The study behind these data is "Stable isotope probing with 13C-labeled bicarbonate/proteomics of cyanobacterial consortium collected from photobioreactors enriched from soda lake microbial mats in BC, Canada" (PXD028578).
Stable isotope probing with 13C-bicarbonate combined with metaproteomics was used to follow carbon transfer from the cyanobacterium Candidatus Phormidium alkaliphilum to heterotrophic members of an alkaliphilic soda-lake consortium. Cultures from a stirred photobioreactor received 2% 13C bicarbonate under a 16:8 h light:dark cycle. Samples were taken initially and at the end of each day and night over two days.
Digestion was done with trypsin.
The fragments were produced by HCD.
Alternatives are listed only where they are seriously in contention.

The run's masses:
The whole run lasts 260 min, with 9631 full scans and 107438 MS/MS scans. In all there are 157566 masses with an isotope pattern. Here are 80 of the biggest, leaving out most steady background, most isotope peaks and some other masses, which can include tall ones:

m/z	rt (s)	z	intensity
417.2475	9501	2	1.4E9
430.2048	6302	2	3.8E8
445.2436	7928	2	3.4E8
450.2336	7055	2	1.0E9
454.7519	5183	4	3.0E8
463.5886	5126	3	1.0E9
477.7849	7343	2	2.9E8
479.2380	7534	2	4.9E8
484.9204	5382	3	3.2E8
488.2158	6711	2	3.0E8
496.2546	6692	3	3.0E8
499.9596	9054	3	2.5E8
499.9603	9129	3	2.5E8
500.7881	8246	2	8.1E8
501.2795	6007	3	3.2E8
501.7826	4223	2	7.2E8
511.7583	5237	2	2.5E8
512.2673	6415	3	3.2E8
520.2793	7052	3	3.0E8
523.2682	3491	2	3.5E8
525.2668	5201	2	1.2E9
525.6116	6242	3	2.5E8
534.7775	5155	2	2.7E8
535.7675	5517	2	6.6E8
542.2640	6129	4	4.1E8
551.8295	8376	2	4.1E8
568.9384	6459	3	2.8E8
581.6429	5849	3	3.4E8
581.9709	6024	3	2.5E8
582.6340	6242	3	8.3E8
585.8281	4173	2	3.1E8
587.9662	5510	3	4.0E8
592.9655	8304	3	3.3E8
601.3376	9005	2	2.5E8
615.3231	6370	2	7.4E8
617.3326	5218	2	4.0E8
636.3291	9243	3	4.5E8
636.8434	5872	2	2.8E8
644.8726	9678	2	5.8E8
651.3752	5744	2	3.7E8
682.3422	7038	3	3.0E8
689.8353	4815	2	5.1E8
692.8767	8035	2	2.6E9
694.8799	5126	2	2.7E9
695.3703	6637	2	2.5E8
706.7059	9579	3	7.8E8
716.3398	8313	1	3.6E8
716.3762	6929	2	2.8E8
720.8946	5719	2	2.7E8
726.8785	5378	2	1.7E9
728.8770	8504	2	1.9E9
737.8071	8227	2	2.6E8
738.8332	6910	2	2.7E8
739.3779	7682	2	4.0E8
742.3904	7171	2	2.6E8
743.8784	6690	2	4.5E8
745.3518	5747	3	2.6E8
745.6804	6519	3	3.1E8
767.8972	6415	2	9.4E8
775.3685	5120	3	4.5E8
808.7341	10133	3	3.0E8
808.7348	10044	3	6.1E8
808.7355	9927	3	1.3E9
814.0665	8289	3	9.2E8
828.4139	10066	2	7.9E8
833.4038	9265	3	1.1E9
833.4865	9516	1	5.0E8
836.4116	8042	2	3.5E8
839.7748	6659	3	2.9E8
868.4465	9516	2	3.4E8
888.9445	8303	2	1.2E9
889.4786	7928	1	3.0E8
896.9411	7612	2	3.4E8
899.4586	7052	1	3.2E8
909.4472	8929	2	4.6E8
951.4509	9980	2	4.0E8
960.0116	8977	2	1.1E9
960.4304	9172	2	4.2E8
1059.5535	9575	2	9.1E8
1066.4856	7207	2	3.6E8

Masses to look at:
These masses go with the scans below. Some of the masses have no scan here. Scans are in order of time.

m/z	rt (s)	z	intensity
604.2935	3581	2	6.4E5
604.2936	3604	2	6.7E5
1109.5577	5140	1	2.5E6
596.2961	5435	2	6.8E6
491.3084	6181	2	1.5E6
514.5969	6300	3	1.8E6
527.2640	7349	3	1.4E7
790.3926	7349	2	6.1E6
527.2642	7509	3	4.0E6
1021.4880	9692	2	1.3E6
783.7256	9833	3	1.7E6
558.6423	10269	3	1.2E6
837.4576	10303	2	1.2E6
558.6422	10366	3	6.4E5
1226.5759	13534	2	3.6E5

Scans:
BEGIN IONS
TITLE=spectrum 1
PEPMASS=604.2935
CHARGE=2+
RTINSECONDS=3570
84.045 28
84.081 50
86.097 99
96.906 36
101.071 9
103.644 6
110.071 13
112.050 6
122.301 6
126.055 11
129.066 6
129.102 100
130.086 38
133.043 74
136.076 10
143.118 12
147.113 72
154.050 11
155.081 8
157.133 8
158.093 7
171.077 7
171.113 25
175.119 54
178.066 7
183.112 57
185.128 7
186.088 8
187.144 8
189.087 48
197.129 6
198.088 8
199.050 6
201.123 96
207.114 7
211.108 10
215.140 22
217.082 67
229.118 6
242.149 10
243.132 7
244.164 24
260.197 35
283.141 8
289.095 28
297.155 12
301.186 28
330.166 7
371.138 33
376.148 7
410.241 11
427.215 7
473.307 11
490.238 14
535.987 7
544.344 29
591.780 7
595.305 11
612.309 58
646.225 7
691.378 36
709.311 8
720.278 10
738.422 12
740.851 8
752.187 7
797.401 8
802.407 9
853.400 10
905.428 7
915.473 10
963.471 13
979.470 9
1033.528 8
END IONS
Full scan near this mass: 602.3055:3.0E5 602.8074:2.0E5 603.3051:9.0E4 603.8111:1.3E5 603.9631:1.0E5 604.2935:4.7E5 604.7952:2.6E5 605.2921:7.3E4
Fragment matches: y1 +K at 147.113 | y2 +I at 260.197 | y4 +NV at 473.307 | y5 +A at 544.344 | y6 +M[Oxidation] at 691.378 | y8 +C[Carbamidomethyl]Q at 979.470 | y8^2 at 490.238 | b2 +EV at 229.118 | y1-H2O at 129.102 | y1-NH3 at 130.086 | y7-NH3 at 802.407 | y8-CH4SO at 915.473 | b2-H2O at 211.108 | b3-H2O at 371.138 | b5-H2O at 646.225 | a2 at 201.123 | immonium E-H2O at 84.045 | immonium K-NH3 at 84.081 | immonium L/I at 86.097 | immonium Q at 101.071 | immonium C(cam) at 133.043
Match: EVC[Carbamidomethyl]QM[Oxidation]ANVIK - almost certain

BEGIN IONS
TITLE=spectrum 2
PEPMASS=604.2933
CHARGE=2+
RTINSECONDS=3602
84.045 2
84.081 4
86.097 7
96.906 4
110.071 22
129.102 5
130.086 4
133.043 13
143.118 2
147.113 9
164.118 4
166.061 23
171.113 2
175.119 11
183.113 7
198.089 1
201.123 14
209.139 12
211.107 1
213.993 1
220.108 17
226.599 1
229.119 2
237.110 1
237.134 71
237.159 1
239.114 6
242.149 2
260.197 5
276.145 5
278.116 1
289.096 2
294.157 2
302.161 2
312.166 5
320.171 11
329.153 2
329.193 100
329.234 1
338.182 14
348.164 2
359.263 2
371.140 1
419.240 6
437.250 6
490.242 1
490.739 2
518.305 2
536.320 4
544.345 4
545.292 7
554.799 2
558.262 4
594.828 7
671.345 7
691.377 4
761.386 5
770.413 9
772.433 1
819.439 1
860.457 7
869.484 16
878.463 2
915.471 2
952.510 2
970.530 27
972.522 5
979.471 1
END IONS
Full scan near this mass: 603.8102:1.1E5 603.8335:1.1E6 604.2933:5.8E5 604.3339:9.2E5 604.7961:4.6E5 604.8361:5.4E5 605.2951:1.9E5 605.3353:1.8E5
Same precursor as scan 1. The peaks in common include that scan's b2, y1, y2, y5, y6, y8 and y8^2.
Fragment matches: y1 +K at 147.113 | y2 +I at 260.197 | y3 +V at 359.263 | y5 +AN at 544.345 | y6 +M[Oxidation] at 691.377 | y7 +Q at 819.439 | y8 +C[Carbamidomethyl] at 979.471 | y8^2 at 490.242 | b2 +EV at 229.119 | y1-H2O at 129.102 | y1-NH3 at 130.086 | y8-CH4SO at 915.471 | b2-H2O at 211.107 | b3-H2O at 371.140 | a2 at 201.123 | immonium E-H2O at 84.045 | immonium K-NH3 at 84.081 | immonium L/I at 86.097 | immonium C(cam) at 133.043
Match: EVC[Carbamidomethyl]QM[Oxidation]ANVIK - highly likely
Probable second peptide in the scan: VHTVVLNDPGR/2 at m/z 603.83, with y1 at 175.119 | b2 at 237.134 | y3 at 329.193 | b3 at 338.182 | b4 at 437.250 | b5 at 536.320 | y5 at 558.262 | y6 at 671.345 | y7 at 770.413 | y8 at 869.484 | y9 at 970.530

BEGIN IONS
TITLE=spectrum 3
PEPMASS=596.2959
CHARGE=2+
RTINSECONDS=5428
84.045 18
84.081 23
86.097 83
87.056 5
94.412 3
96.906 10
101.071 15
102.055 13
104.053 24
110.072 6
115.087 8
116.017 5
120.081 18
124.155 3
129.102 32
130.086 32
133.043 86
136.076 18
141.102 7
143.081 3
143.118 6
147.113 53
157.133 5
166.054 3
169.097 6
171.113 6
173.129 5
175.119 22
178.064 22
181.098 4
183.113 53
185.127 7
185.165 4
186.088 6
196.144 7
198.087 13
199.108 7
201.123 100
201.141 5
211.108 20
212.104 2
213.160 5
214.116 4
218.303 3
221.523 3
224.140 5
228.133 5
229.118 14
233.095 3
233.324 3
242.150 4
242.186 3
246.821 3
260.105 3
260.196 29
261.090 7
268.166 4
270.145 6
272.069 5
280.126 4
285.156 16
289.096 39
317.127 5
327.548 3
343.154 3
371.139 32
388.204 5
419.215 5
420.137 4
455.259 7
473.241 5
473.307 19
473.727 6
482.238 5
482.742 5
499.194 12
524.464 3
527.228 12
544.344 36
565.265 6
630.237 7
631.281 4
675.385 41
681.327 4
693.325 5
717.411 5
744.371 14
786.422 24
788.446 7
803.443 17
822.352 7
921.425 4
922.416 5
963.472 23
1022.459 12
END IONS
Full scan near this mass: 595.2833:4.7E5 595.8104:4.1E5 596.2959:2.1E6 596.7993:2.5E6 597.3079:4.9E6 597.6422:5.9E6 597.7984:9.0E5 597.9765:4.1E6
Against scan 2, this peptide measures about 15.99 Da lighter. Shared peaks include that scan's b2, y1, y2 and y5. Moved by the same mass, divided by the ion's charge: scan 2's y6 to 675.385, y7 to 803.443, y8 to 963.472, y8^2 to 482.238.
Fragment matches: y1 +K at 147.113 | y2 +I at 260.196 | y4 +NV at 473.307 | y5 +A at 544.344 | y6 +M at 675.385 | y7 +Q at 803.443 | y8 +C[Carbamidomethyl] at 963.472 | y8^2 at 482.238 | b2 +EV at 229.118 | y1-H2O at 129.102 | y1-NH3 at 130.086 | y2-H2O at 242.186 | y7-NH3 at 786.422 | y8-NH3^2 at 473.727 | b2-H2O at 211.108 | b3-H2O at 371.139 | b4-H2O at 499.194 | b5-H2O at 630.237 | a1 at 102.055 | a2 at 201.123 | internal VI-CO at 185.165 | internal AN at 186.088 | internal VI at 213.160 | internal NV at 214.116 | internal VC[Carbamidomethyl] at 260.105 | internal ANV at 285.156 | internal C[Carbamidomethyl]Q at 289.096 | internal MAN at 317.127 | internal C[Carbamidomethyl]QM at 420.137 | immonium E-H2O at 84.045 | immonium K-NH3 at 84.081 | immonium L/I at 86.097 | immonium N at 87.056 | immonium Q at 101.071 | immonium M at 104.053 | immonium C(cam) at 133.043 | y8^2 M+1 at 482.742
Match: EVC[Carbamidomethyl]QMANVIK - almost certain

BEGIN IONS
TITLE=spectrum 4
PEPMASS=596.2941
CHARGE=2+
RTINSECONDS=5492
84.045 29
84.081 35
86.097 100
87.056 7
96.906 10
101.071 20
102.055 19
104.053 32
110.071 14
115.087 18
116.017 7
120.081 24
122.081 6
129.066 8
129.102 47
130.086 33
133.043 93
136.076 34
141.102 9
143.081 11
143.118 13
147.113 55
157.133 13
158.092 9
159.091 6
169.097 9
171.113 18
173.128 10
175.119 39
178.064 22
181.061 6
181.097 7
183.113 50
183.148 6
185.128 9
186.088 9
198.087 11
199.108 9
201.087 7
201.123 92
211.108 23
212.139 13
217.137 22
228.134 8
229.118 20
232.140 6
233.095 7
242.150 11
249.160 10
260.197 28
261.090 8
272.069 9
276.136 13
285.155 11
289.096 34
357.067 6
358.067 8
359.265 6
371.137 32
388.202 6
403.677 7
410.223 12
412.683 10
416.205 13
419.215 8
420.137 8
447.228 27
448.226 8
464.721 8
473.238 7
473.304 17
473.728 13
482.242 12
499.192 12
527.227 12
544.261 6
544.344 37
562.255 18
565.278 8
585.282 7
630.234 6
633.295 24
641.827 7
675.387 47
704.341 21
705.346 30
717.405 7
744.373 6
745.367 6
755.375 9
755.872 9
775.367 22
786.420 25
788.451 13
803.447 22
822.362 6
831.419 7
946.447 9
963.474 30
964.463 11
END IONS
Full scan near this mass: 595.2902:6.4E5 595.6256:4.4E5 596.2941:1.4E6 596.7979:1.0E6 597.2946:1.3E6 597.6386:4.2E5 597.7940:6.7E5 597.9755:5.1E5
The same precursor as scan 3. Shared peaks include scan 3's y1, y2, y4, y5, y6, y7, y8 and y8^2.
Fragment matches: y1 +K at 147.113 | y2 +I at 260.197 | y3 +V at 359.265 | y4 +N at 473.304 | y5 +A at 544.344 | y6 +M at 675.387 | y7 +Q at 803.447 | y8 +C[Carbamidomethyl] at 963.474 | y8^2 at 482.242 | b2 +EV at 229.118 | y1-H2O at 129.102 | y1-NH3 at 130.086 | y7-NH3 at 786.420 | y8-NH3 at 946.447 | y8-NH3^2 at 473.728 | b2-H2O at 211.108 | b3-H2O at 371.137 | b4-H2O at 499.192 | b5-H2O at 630.234 | a1 at 102.055 | a2 at 201.123 | internal ANV at 285.155 | internal C[Carbamidomethyl]QM at 420.137 | immonium E-H2O at 84.045 | immonium K-NH3 at 84.081 | immonium L/I at 86.097 | immonium N at 87.056 | immonium Q at 101.071 | immonium M at 104.053 | immonium C(cam) at 133.043
Match: EVC[Carbamidomethyl]QMANVIK - almost certain

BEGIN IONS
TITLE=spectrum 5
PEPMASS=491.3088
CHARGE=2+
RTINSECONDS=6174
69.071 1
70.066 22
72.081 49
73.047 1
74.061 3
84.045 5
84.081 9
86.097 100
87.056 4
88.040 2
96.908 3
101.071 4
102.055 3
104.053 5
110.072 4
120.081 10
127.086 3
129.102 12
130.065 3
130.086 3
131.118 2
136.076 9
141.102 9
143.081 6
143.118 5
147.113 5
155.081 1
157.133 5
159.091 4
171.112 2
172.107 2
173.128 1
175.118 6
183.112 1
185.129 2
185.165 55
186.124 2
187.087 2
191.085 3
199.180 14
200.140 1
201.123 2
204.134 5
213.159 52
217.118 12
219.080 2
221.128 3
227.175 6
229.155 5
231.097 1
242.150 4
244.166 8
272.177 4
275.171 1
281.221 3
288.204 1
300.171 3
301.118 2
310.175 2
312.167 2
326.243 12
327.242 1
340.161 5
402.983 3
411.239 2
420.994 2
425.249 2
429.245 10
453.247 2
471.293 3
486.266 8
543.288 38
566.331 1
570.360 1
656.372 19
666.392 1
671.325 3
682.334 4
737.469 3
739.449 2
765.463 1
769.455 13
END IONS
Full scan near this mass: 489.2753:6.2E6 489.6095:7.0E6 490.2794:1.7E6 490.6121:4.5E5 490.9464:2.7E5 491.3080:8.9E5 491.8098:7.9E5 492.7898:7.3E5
Fragment matches: y1 +K at 147.113 | y2 +G at 204.134 | y3 +A at 275.171 | y5 +PG at 429.245 | y6 +G at 486.266 | y7 +G at 543.288 | y8 +L at 656.372 | y9 +I at 769.455 | b2 +LV at 213.159 | b3 +I at 326.243 | y1-H2O at 129.102 | y1-NH3 at 130.086 | y2-H2O at 186.124 | a2 at 185.165 | internal GP-CO at 127.086 | internal LG-CO at 143.118 | internal GP at 155.081 | internal LG at 171.112 | internal IL-CO at 199.180 | internal IL at 227.175 | immonium P at 70.066 | immonium V at 72.081 | immonium K-NH3 at 84.081 | immonium L/I at 86.097
Match: LVILGGPGAGK - almost certain

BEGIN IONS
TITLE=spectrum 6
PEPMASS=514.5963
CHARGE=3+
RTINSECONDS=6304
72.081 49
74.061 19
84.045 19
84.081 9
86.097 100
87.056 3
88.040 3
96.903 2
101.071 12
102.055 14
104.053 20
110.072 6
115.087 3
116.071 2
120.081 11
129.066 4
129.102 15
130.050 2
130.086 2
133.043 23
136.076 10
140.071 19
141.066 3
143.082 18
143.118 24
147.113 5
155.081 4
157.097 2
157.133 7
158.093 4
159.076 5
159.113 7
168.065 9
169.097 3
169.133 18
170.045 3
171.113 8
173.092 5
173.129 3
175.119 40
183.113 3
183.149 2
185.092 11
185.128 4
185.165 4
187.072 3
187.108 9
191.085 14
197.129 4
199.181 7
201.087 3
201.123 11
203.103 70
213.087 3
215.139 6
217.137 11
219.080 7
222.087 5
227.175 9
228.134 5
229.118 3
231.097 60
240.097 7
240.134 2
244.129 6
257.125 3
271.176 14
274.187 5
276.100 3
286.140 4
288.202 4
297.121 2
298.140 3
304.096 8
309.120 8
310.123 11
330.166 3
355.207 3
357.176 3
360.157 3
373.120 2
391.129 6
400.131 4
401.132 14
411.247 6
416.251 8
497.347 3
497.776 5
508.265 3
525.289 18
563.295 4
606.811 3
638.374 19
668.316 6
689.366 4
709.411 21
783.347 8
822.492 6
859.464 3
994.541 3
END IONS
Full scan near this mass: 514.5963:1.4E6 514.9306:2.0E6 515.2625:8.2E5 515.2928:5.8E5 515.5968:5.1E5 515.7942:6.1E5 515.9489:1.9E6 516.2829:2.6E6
Fragment matches: y1 +R at 175.119 | y2 +V at 274.187 | y3 +H at 411.247 | y4 +N at 525.289 | y5 +I at 638.374 | y6 +A at 709.411 | y6^2 at 355.207 | y7 +L at 822.492 | y9 +GD at 994.541 | y9^2 at 497.776 | y10^2 +M at 563.295 | y11^2 +S at 606.811 | b2 +TE at 231.097 | b3 +V at 330.166 | y1-NH3 at 158.093 | y4-NH3 at 508.265 | b2-H2O at 213.087 | a1 at 74.061 | a2 at 203.103 | internal LA-CO at 157.133 | internal VS-CO at 159.113 | internal VS-H2O at 169.097 | internal LA at 185.128 | internal VS at 187.108 | internal SM-CO at 191.085 | internal EV-CO at 201.123 | internal SM at 219.080 | internal IN at 228.134 | internal EV at 229.118 | internal SMG at 276.100 | internal GDL at 286.140 | internal MGD at 304.096 | internal GDLA at 357.176 | internal SMGD at 391.129 | immonium V at 72.081 | immonium E-H2O at 84.045 | immonium L/I at 86.097 | immonium N at 87.056 | immonium D at 88.040 | immonium E at 102.055 | immonium M at 104.053 | immonium H at 110.072
Match: TEVSMGDLAINHVR - almost certain

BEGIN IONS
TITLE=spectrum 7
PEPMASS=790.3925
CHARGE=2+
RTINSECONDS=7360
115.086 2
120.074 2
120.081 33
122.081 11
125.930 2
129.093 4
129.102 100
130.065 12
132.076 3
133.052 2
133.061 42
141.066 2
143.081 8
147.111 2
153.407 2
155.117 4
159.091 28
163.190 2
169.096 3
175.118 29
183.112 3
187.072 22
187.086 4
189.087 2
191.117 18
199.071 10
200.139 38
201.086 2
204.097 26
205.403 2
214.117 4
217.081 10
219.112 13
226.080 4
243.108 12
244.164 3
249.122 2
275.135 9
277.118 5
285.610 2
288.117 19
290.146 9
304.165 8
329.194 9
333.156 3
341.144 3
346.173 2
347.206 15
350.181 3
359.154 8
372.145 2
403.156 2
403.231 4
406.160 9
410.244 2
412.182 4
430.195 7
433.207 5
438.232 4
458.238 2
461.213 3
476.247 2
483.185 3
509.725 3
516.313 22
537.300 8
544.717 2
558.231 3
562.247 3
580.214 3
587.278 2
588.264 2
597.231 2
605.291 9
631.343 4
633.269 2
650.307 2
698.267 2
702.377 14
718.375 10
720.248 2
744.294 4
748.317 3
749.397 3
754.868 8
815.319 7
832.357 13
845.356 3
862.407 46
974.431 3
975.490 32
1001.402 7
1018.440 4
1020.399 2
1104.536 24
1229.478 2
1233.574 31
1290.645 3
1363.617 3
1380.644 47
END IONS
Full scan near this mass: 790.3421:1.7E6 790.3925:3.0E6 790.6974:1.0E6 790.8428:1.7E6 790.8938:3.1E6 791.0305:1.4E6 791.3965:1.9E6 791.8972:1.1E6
Fragment matches: y1 +R at 175.118 | y2 +D at 290.146 | y3 +I at 403.231 | y4 +L at 516.313 | y5 +D at 631.343 | y6 +A at 702.377 | y7 +C[Carbamidomethyl] at 862.407 | y8 +I at 975.490 | y9 +E at 1104.536 | y10 +E at 1233.574 | y11 +F at 1380.644 | y12^2 +K at 754.868 | b2 +AK at 200.139 | b3 +F at 347.206 | b4 +E at 476.247 | b5 +E at 605.291 | b6 +I at 718.375 | b11 at 1290.645 | y11-NH3 at 1363.617 | b2-NH3 at 183.112 | b3-H2O at 329.194 | b4-H2O at 458.238 | b5-H2O at 587.278 | b5-NH3 at 588.264 | internal AD at 187.072 | internal FE-CO at 249.122 | internal FE at 277.118 | internal FEE at 406.160 | immonium F at 120.081
Match: AKFEEIC[Carbamidomethyl]ADLIDR - almost certain

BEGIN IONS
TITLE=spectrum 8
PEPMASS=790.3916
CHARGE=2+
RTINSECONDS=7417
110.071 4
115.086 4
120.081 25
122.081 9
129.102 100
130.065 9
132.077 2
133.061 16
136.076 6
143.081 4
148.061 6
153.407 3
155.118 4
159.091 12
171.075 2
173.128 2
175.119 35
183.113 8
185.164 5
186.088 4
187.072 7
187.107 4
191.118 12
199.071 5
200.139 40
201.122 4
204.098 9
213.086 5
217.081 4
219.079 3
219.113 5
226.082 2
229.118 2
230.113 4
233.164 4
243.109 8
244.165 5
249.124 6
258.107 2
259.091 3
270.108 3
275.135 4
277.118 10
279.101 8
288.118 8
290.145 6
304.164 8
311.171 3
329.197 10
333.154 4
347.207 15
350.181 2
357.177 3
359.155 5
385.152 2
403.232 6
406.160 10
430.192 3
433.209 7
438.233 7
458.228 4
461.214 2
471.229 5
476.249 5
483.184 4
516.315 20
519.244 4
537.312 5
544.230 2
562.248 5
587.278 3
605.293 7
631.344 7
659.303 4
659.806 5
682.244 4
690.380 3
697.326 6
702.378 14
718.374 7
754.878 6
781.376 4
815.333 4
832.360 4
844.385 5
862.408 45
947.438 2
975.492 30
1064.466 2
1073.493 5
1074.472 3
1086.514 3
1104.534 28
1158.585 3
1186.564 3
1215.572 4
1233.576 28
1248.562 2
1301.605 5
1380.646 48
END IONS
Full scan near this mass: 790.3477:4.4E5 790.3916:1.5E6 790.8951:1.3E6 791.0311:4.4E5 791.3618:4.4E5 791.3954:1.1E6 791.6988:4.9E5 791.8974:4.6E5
The same precursor as scan 7. The peaks in common include scan 7's y5, y6, y7, y8, y9, y10, y11 and y12^2.
Fragment matches: y1 +R at 175.119 | y2 +D at 290.145 | y3 +I at 403.232 | y4 +L at 516.315 | y5 +D at 631.344 | y6 +A at 702.378 | y7 +C[Carbamidomethyl] at 862.408 | y8 +I at 975.492 | y9 +E at 1104.534 | y10 +E at 1233.576 | y11 +F at 1380.646 | y12^2 +K at 754.878 | b2 +AK at 200.139 | b3 +F at 347.207 | b4 +E at 476.249 | b5 +E at 605.293 | b6 +I at 718.374 | b9 +C[Carbamidomethyl]AD at 1064.466 | y10-H2O at 1215.572 | b2-NH3 at 183.113 | b3-H2O at 329.197 | b5-H2O at 587.278 | a6 at 690.380 | internal AD at 187.072 | internal DL-CO at 201.122 | internal DL at 229.118 | internal FE-CO at 249.124 | internal EE at 259.091 | internal FE at 277.118 | internal FEE at 406.160 | internal FEEI at 519.244 | immonium F at 120.081
Match: AKFEEIC[Carbamidomethyl]ADLIDR - almost certain

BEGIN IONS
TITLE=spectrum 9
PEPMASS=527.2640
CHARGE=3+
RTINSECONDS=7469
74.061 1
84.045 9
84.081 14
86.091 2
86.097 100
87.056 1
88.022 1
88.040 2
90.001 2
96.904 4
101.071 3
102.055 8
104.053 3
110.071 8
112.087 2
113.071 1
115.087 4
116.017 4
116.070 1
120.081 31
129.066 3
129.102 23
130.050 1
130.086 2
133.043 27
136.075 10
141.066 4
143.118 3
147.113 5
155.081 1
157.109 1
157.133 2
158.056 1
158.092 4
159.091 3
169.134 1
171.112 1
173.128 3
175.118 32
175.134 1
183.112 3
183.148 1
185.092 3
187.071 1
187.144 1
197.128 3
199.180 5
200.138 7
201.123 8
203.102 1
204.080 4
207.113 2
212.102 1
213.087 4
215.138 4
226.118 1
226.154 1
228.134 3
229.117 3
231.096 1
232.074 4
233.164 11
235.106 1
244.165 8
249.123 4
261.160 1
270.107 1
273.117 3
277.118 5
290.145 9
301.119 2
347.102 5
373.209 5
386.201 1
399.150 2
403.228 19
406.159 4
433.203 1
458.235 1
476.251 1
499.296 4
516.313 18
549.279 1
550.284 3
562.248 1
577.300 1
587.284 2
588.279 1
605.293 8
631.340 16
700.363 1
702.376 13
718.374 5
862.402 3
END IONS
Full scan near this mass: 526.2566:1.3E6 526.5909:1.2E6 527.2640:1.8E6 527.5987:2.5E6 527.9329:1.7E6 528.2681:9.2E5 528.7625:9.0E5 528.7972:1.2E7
The same neutral mass as scan 7, at another charge, but 2 min later. Shared peaks include scan 7's b6, y1, y2, y3, y4, y5, y6 and y7.
Fragment matches: y1 +R at 175.118 | y2 +D at 290.145 | y3 +I at 403.228 | y4 +L at 516.313 | y5 +D at 631.340 | y6 +A at 702.376 | y7 +C[Carbamidomethyl] at 862.402 | b2 +AK at 200.138 | b4 +FE at 476.251 | b5 +E at 605.293 | b6 +I at 718.374 | y1-H2O at 157.109 | y1-NH3 at 158.092 | y2-NH3 at 273.117 | y3-NH3 at 386.201 | b2-NH3 at 183.112 | b4-H2O at 458.235 | b5-H2O at 587.284 | b6-H2O at 700.363 | a5 at 577.300 | internal AD at 187.071 | internal DL-CO at 201.123 | internal C[Carbamidomethyl]A-CO at 204.080 | internal DL at 229.117 | internal C[Carbamidomethyl]A at 232.074 | internal FE-CO at 249.123 | internal FE at 277.118 | internal C[Carbamidomethyl]AD at 347.102 | internal FEE at 406.159 | immonium E-H2O at 84.045 | immonium K-NH3 at 84.081 | immonium L/I at 86.097 | immonium D at 88.040 | immonium E at 102.055 | immonium R-NH3 at 112.087 | immonium F at 120.081 | immonium C(cam) at 133.043
Match: AKFEEIC[Carbamidomethyl]ADLIDR - almost certain

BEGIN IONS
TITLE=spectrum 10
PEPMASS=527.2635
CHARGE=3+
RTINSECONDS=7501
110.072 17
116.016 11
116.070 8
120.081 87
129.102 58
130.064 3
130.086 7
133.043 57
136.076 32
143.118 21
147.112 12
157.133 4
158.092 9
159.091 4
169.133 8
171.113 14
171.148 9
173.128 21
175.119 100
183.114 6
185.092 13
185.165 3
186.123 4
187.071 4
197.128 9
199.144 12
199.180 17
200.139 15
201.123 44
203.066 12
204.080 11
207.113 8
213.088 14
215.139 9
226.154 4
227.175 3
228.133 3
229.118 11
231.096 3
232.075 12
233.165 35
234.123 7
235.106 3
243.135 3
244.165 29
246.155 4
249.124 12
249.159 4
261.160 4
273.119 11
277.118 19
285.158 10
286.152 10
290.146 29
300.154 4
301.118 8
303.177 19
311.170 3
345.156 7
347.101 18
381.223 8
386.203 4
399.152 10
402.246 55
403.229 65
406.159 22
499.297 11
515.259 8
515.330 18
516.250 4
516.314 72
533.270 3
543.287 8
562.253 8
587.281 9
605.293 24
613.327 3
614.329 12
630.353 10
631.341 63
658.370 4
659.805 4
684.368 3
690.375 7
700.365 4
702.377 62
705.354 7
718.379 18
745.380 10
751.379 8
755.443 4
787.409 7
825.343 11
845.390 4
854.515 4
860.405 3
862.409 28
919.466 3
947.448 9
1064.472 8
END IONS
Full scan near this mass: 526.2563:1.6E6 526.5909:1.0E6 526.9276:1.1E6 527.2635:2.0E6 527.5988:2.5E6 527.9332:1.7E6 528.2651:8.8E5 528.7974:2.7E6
Same neutral mass as scan 8, in a different charge state. The peaks in common include scan 8's b9, y1, y2, y3, y4, y5, y6 and y7.
Fragment matches: y1 +R at 175.119 | y2 +D at 290.146 | y3 +I at 403.229 | y4 +L at 516.314 | y5 +D at 631.341 | y6 +A at 702.377 | y7 +C[Carbamidomethyl] at 862.409 | b2 +AK at 200.139 | b5 +FEE at 605.293 | b6 +I at 718.379 | b9 +C[Carbamidomethyl]AD at 1064.472 | y1-NH3 at 158.092 | y2-NH3 at 273.119 | y3-NH3 at 386.203 | y5-H2O at 613.327 | y6-H2O at 684.368 | b2-NH3 at 183.114 | b5-H2O at 587.281 | b6-H2O at 700.365 | internal AD at 187.071 | internal LI-CO at 199.180 | internal DL-CO at 201.123 | internal C[Carbamidomethyl]A-CO at 204.080 | internal EI-CO at 215.139 | internal LI at 227.175 | internal DL at 229.118 | internal C[Carbamidomethyl]A at 232.075 | internal EI at 243.135 | internal FE-CO at 249.124 | internal FE at 277.118 | internal ADL at 300.154 | internal IC[Carbamidomethyl]A at 345.156 | internal C[Carbamidomethyl]AD at 347.101 | internal FEE at 406.159 | immonium F at 120.081 | immonium C(cam) at 133.043
Match: AKFEEIC[Carbamidomethyl]ADLIDR - almost certain

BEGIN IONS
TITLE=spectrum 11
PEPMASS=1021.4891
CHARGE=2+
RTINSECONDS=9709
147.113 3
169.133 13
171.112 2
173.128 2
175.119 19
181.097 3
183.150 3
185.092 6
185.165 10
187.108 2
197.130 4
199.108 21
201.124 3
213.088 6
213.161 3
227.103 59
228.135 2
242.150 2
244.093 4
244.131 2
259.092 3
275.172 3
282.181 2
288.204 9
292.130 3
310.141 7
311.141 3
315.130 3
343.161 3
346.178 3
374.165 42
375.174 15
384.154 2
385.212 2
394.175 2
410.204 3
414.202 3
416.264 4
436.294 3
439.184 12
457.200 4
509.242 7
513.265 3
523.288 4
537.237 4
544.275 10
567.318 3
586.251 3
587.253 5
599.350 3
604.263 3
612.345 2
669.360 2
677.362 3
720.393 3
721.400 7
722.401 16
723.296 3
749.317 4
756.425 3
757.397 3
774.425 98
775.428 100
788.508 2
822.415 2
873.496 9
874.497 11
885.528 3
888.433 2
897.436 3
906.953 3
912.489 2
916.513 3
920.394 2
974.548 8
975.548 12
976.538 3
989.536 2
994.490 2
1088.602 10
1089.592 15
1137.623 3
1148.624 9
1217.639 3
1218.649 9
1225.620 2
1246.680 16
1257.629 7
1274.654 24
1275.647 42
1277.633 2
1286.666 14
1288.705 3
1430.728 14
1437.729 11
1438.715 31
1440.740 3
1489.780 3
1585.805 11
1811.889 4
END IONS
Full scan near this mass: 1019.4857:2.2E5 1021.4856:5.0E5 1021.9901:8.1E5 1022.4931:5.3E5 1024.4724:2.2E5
Fragment matches: y1 +R at 175.119 | y2 +L at 288.204 | y3 +Q at 416.264 | y5 +NF at 677.362 | y6 +P at 774.425 | y7 +V at 873.496 | y8 +T at 974.548 | y9 +N at 1088.602 | y10 +E at 1217.639 | y11 +G at 1274.654 | y12 +Y at 1437.729 | b4 at 457.200 | b5 +F at 604.263 | y6-NH3 at 757.397 | y11-NH3 at 1257.629 | y15-NH3^2 at 897.436 | b2-H2O at 213.088 | b3-H2O at 310.141 | b4-H2O at 439.184 | b5-H2O at 586.251 | b6-H2O at 749.317 | internal PEFY at 537.237 | internal PEFYGE at 723.296 | b5-H2O M+1 at 587.253 | y6 M+1 at 775.428 | y7 M+1 at 874.497 | y8 M+1 at 975.548 | y10 M+1 at 1218.649 | y11 M+1 at 1275.647
Match: ETPEFYGENTVPNFQLR isolated at M+1 - almost certain

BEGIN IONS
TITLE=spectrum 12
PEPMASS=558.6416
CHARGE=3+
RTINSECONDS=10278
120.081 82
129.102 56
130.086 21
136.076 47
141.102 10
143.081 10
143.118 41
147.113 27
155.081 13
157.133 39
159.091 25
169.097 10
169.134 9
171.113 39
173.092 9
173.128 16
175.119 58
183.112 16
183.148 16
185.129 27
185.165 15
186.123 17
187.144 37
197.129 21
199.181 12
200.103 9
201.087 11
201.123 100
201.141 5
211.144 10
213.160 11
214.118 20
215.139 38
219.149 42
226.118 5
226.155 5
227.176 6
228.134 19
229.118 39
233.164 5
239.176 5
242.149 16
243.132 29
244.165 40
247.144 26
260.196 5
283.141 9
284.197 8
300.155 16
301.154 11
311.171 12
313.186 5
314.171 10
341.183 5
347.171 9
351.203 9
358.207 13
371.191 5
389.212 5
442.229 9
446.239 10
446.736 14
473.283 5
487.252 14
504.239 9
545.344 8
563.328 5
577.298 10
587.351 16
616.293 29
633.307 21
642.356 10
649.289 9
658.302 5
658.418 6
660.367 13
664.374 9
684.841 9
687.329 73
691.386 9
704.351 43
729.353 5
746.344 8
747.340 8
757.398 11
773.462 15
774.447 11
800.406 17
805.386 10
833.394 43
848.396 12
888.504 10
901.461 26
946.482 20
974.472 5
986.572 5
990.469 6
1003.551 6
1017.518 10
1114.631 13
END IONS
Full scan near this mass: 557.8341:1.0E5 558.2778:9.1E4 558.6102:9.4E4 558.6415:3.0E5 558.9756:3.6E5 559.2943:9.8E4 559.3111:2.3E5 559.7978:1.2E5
Fragment matches: y1 +K at 147.113 | y2 +P at 244.165 | y3 +N at 358.207 | y4 +E at 487.252 | y5 +E at 616.293 | y6 +A at 687.329 | y7 +L at 800.406 | y8 +T at 901.461 | b2 +VF at 247.144 | b4 +AQ at 446.239 | b6 +TL at 660.367 | b7 +I at 773.462 | y1-H2O at 129.102 | y1-NH3 at 130.086 | y2-H2O at 226.155 | y3-NH3 at 341.183 | y8-H2O^2 at 442.229 | b6-H2O at 642.356 | a2 at 219.149 | internal LAE at 314.171 | internal FAQ at 347.171 | immonium F at 120.081
Match: VFAQTLITLAEENPK - almost certain

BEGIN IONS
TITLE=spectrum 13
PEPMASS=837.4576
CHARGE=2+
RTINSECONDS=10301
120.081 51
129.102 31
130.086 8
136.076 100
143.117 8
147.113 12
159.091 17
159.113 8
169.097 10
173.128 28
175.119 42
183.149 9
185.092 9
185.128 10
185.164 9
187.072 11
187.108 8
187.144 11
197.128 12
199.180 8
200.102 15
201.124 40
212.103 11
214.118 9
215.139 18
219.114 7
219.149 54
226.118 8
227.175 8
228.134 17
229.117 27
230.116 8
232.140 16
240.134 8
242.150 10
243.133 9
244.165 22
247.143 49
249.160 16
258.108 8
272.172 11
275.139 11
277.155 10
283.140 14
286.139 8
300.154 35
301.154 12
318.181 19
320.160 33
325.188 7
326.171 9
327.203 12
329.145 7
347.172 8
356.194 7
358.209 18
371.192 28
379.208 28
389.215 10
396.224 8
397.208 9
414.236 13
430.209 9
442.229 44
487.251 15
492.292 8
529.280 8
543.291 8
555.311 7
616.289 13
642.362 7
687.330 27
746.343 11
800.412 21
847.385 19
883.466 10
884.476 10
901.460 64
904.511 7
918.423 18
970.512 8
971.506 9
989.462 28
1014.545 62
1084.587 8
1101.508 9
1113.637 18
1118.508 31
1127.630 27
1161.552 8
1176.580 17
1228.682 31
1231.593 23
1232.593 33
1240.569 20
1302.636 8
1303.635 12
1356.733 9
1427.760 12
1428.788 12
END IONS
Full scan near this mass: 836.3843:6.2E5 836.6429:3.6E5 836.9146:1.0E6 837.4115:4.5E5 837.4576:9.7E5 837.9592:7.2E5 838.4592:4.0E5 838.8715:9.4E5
Same neutral mass as scan 12, in a different charge state and at about the same time. Recurring here: scan 12's y1, y2, y3, y4, y5, y6, y7 and y8.
Fragment matches: y1 +K at 147.113 | y2 +P at 244.165 | y3 +N at 358.209 | y4 +E at 487.251 | y5 +E at 616.289 | y6 +A at 687.330 | y7 +L at 800.412 | y8 +T at 901.460 | y9 +I at 1014.545 | y10 +L at 1127.630 | y11 +T at 1228.682 | y12 +Q at 1356.733 | y13 +A at 1427.760 | b2 +VF at 247.143 | b3 +A at 318.181 | y1-H2O at 129.102 | y1-NH3 at 130.086 | y8-H2O^2 at 442.229 | y10-H2O^2 at 555.311 | b5-H2O at 529.280 | b6-H2O at 642.362 | a2 at 219.149 | internal FAQ at 347.172 | internal AQTL at 414.236 | immonium F at 120.081
Match: VFAQTLITLAEENPK - almost certain

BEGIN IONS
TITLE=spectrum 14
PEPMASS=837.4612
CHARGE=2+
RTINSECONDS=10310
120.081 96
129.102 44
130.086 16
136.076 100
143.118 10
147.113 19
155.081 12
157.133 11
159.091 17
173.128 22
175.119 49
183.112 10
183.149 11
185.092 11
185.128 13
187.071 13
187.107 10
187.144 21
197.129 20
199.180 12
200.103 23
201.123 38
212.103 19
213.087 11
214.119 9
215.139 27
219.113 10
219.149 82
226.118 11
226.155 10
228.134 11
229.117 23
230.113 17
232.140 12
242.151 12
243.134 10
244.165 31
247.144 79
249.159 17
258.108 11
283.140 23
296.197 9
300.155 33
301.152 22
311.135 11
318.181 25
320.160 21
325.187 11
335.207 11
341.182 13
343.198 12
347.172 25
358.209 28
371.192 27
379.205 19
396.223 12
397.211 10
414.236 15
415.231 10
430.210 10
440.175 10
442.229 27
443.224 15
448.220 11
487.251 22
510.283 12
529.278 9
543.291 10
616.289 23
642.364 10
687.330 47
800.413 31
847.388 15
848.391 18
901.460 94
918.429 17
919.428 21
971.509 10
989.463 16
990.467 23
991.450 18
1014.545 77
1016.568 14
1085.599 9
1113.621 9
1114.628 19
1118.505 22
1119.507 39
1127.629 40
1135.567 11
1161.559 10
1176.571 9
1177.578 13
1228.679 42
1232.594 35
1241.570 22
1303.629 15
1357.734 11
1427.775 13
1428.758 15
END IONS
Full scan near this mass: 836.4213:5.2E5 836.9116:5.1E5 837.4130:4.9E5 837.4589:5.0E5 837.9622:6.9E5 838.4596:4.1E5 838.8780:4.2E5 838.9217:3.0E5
Same neutral mass as scan 12, in a different charge state. Recurring here: scan 12's y1, y2, y3, y4, y5, y6, y7 and y8.
Fragment matches: y1 +K at 147.113 | y2 +P at 244.165 | y3 +N at 358.209 | y4 +E at 487.251 | y5 +E at 616.289 | y6 +A at 687.330 | y7 +L at 800.413 | y8 +T at 901.460 | y9 +I at 1014.545 | y10 +L at 1127.629 | y11 +T at 1228.679 | y13 +AQ at 1427.775 | b2 +VF at 247.144 | b3 +A at 318.181 | y1-H2O at 129.102 | y1-NH3 at 130.086 | y2-H2O at 226.155 | y3-NH3 at 341.182 | y8-H2O^2 at 442.229 | b5-H2O at 529.278 | b6-H2O at 642.364 | a2 at 219.149 | internal AQT-H2O at 283.140 | internal AQT at 301.152 | internal QTL-H2O at 325.187 | internal QTL at 343.198 | internal FAQ at 347.172 | internal AQTL at 414.236 | internal FAQT at 448.220 | immonium F at 120.081
Match: VFAQTLITLAEENPK - almost certain

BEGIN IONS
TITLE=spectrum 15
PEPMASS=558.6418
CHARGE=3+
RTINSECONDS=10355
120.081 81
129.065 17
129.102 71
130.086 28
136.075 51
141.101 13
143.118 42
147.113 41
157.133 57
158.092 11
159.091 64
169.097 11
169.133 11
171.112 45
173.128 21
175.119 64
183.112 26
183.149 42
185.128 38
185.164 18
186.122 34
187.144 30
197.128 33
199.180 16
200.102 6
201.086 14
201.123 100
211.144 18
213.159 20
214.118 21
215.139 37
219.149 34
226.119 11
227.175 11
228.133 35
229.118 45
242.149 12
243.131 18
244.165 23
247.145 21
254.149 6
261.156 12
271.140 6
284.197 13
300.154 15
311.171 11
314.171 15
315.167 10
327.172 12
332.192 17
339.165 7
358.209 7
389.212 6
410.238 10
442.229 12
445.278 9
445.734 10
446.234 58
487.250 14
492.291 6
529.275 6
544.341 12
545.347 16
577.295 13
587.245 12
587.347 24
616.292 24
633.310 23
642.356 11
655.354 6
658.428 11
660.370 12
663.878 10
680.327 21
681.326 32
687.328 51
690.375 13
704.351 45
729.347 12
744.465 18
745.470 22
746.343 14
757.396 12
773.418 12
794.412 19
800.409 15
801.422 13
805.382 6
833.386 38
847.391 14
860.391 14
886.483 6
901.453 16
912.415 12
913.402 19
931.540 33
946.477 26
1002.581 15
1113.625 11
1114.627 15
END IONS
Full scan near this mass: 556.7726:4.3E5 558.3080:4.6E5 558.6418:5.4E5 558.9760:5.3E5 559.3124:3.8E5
Same precursor as scan 12. Shared peaks include scan 12's y1, y2, y3, y4, y5, y6, y7 and y8.
Fragment matches: y1 +K at 147.113 | y2 +P at 244.165 | y3 +N at 358.209 | y4 +E at 487.250 | y5 +E at 616.292 | y6 +A at 687.328 | y7 +L at 800.409 | y8 +T at 901.453 | b2 +VF at 247.145 | b4 +AQ at 446.234 | b6 +TL at 660.370 | y1-H2O at 129.102 | y1-NH3 at 130.086 | y8-H2O^2 at 442.229 | b5-H2O at 529.275 | b6-H2O at 642.356 | a2 at 219.149 | internal LAE at 314.171 | immonium F at 120.081
Match: VFAQTLITLAEENPK - almost certain

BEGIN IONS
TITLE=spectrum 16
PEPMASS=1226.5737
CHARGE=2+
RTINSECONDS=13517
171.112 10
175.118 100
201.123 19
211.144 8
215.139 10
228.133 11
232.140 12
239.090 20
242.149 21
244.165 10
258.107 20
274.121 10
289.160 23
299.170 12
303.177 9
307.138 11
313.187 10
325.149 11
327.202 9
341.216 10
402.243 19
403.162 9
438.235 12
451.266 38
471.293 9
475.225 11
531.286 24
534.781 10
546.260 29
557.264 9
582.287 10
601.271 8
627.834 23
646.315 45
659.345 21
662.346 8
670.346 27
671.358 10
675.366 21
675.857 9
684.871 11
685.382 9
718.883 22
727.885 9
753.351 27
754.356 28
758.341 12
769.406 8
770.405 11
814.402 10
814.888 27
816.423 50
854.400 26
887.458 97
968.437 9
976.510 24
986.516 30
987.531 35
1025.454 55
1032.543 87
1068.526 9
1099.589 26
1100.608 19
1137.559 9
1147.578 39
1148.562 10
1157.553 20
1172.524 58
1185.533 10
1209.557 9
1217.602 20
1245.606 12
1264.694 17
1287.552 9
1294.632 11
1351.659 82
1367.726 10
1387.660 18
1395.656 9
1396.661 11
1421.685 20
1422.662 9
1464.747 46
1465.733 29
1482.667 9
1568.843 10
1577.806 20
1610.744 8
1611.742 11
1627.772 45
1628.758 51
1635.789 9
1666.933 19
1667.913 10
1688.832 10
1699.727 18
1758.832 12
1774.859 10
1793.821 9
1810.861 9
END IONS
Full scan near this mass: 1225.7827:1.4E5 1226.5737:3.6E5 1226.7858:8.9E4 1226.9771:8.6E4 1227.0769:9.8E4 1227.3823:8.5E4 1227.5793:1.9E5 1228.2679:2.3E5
Fragment matches: y1 +R at 175.118 | y2 +G at 232.140 | y4 +NE at 475.225 | y5 +A at 546.260 | y6 +L at 659.345 | y9 +PLY at 1032.543 | y10 +D at 1147.578 | y11 +F at 1294.632 | y12 +G at 1351.659 | y13 +L at 1464.747 | b12-H2O at 1287.552 | internal LAN at 299.170 | internal C[Carbamidomethyl]EI at 403.162
Match: DDVQGAC[Carbamidomethyl]EILGFDPLYLANEGR - almost certain

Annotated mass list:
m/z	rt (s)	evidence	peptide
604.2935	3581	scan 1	EVC[Carbamidomethyl]QM[Oxidation]ANVIK
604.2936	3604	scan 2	EVC[Carbamidomethyl]QM[Oxidation]ANVIK
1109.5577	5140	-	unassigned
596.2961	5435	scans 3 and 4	EVC[Carbamidomethyl]QMANVIK
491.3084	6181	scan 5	LVILGGPGAGK
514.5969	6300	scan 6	TEVSMGDLAINHVR
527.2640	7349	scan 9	AKFEEIC[Carbamidomethyl]ADLIDR
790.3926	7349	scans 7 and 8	AKFEEIC[Carbamidomethyl]ADLIDR
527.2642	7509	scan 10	AKFEEIC[Carbamidomethyl]ADLIDR
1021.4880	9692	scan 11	ETPEFYGENTVPNFQLR isolated at M+1
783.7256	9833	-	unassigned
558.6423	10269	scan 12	VFAQTLITLAEENPK
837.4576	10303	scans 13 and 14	VFAQTLITLAEENPK
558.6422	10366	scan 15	VFAQTLITLAEENPK
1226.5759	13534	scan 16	DDVQGAC[Carbamidomethyl]EILGFDPLYLANEGR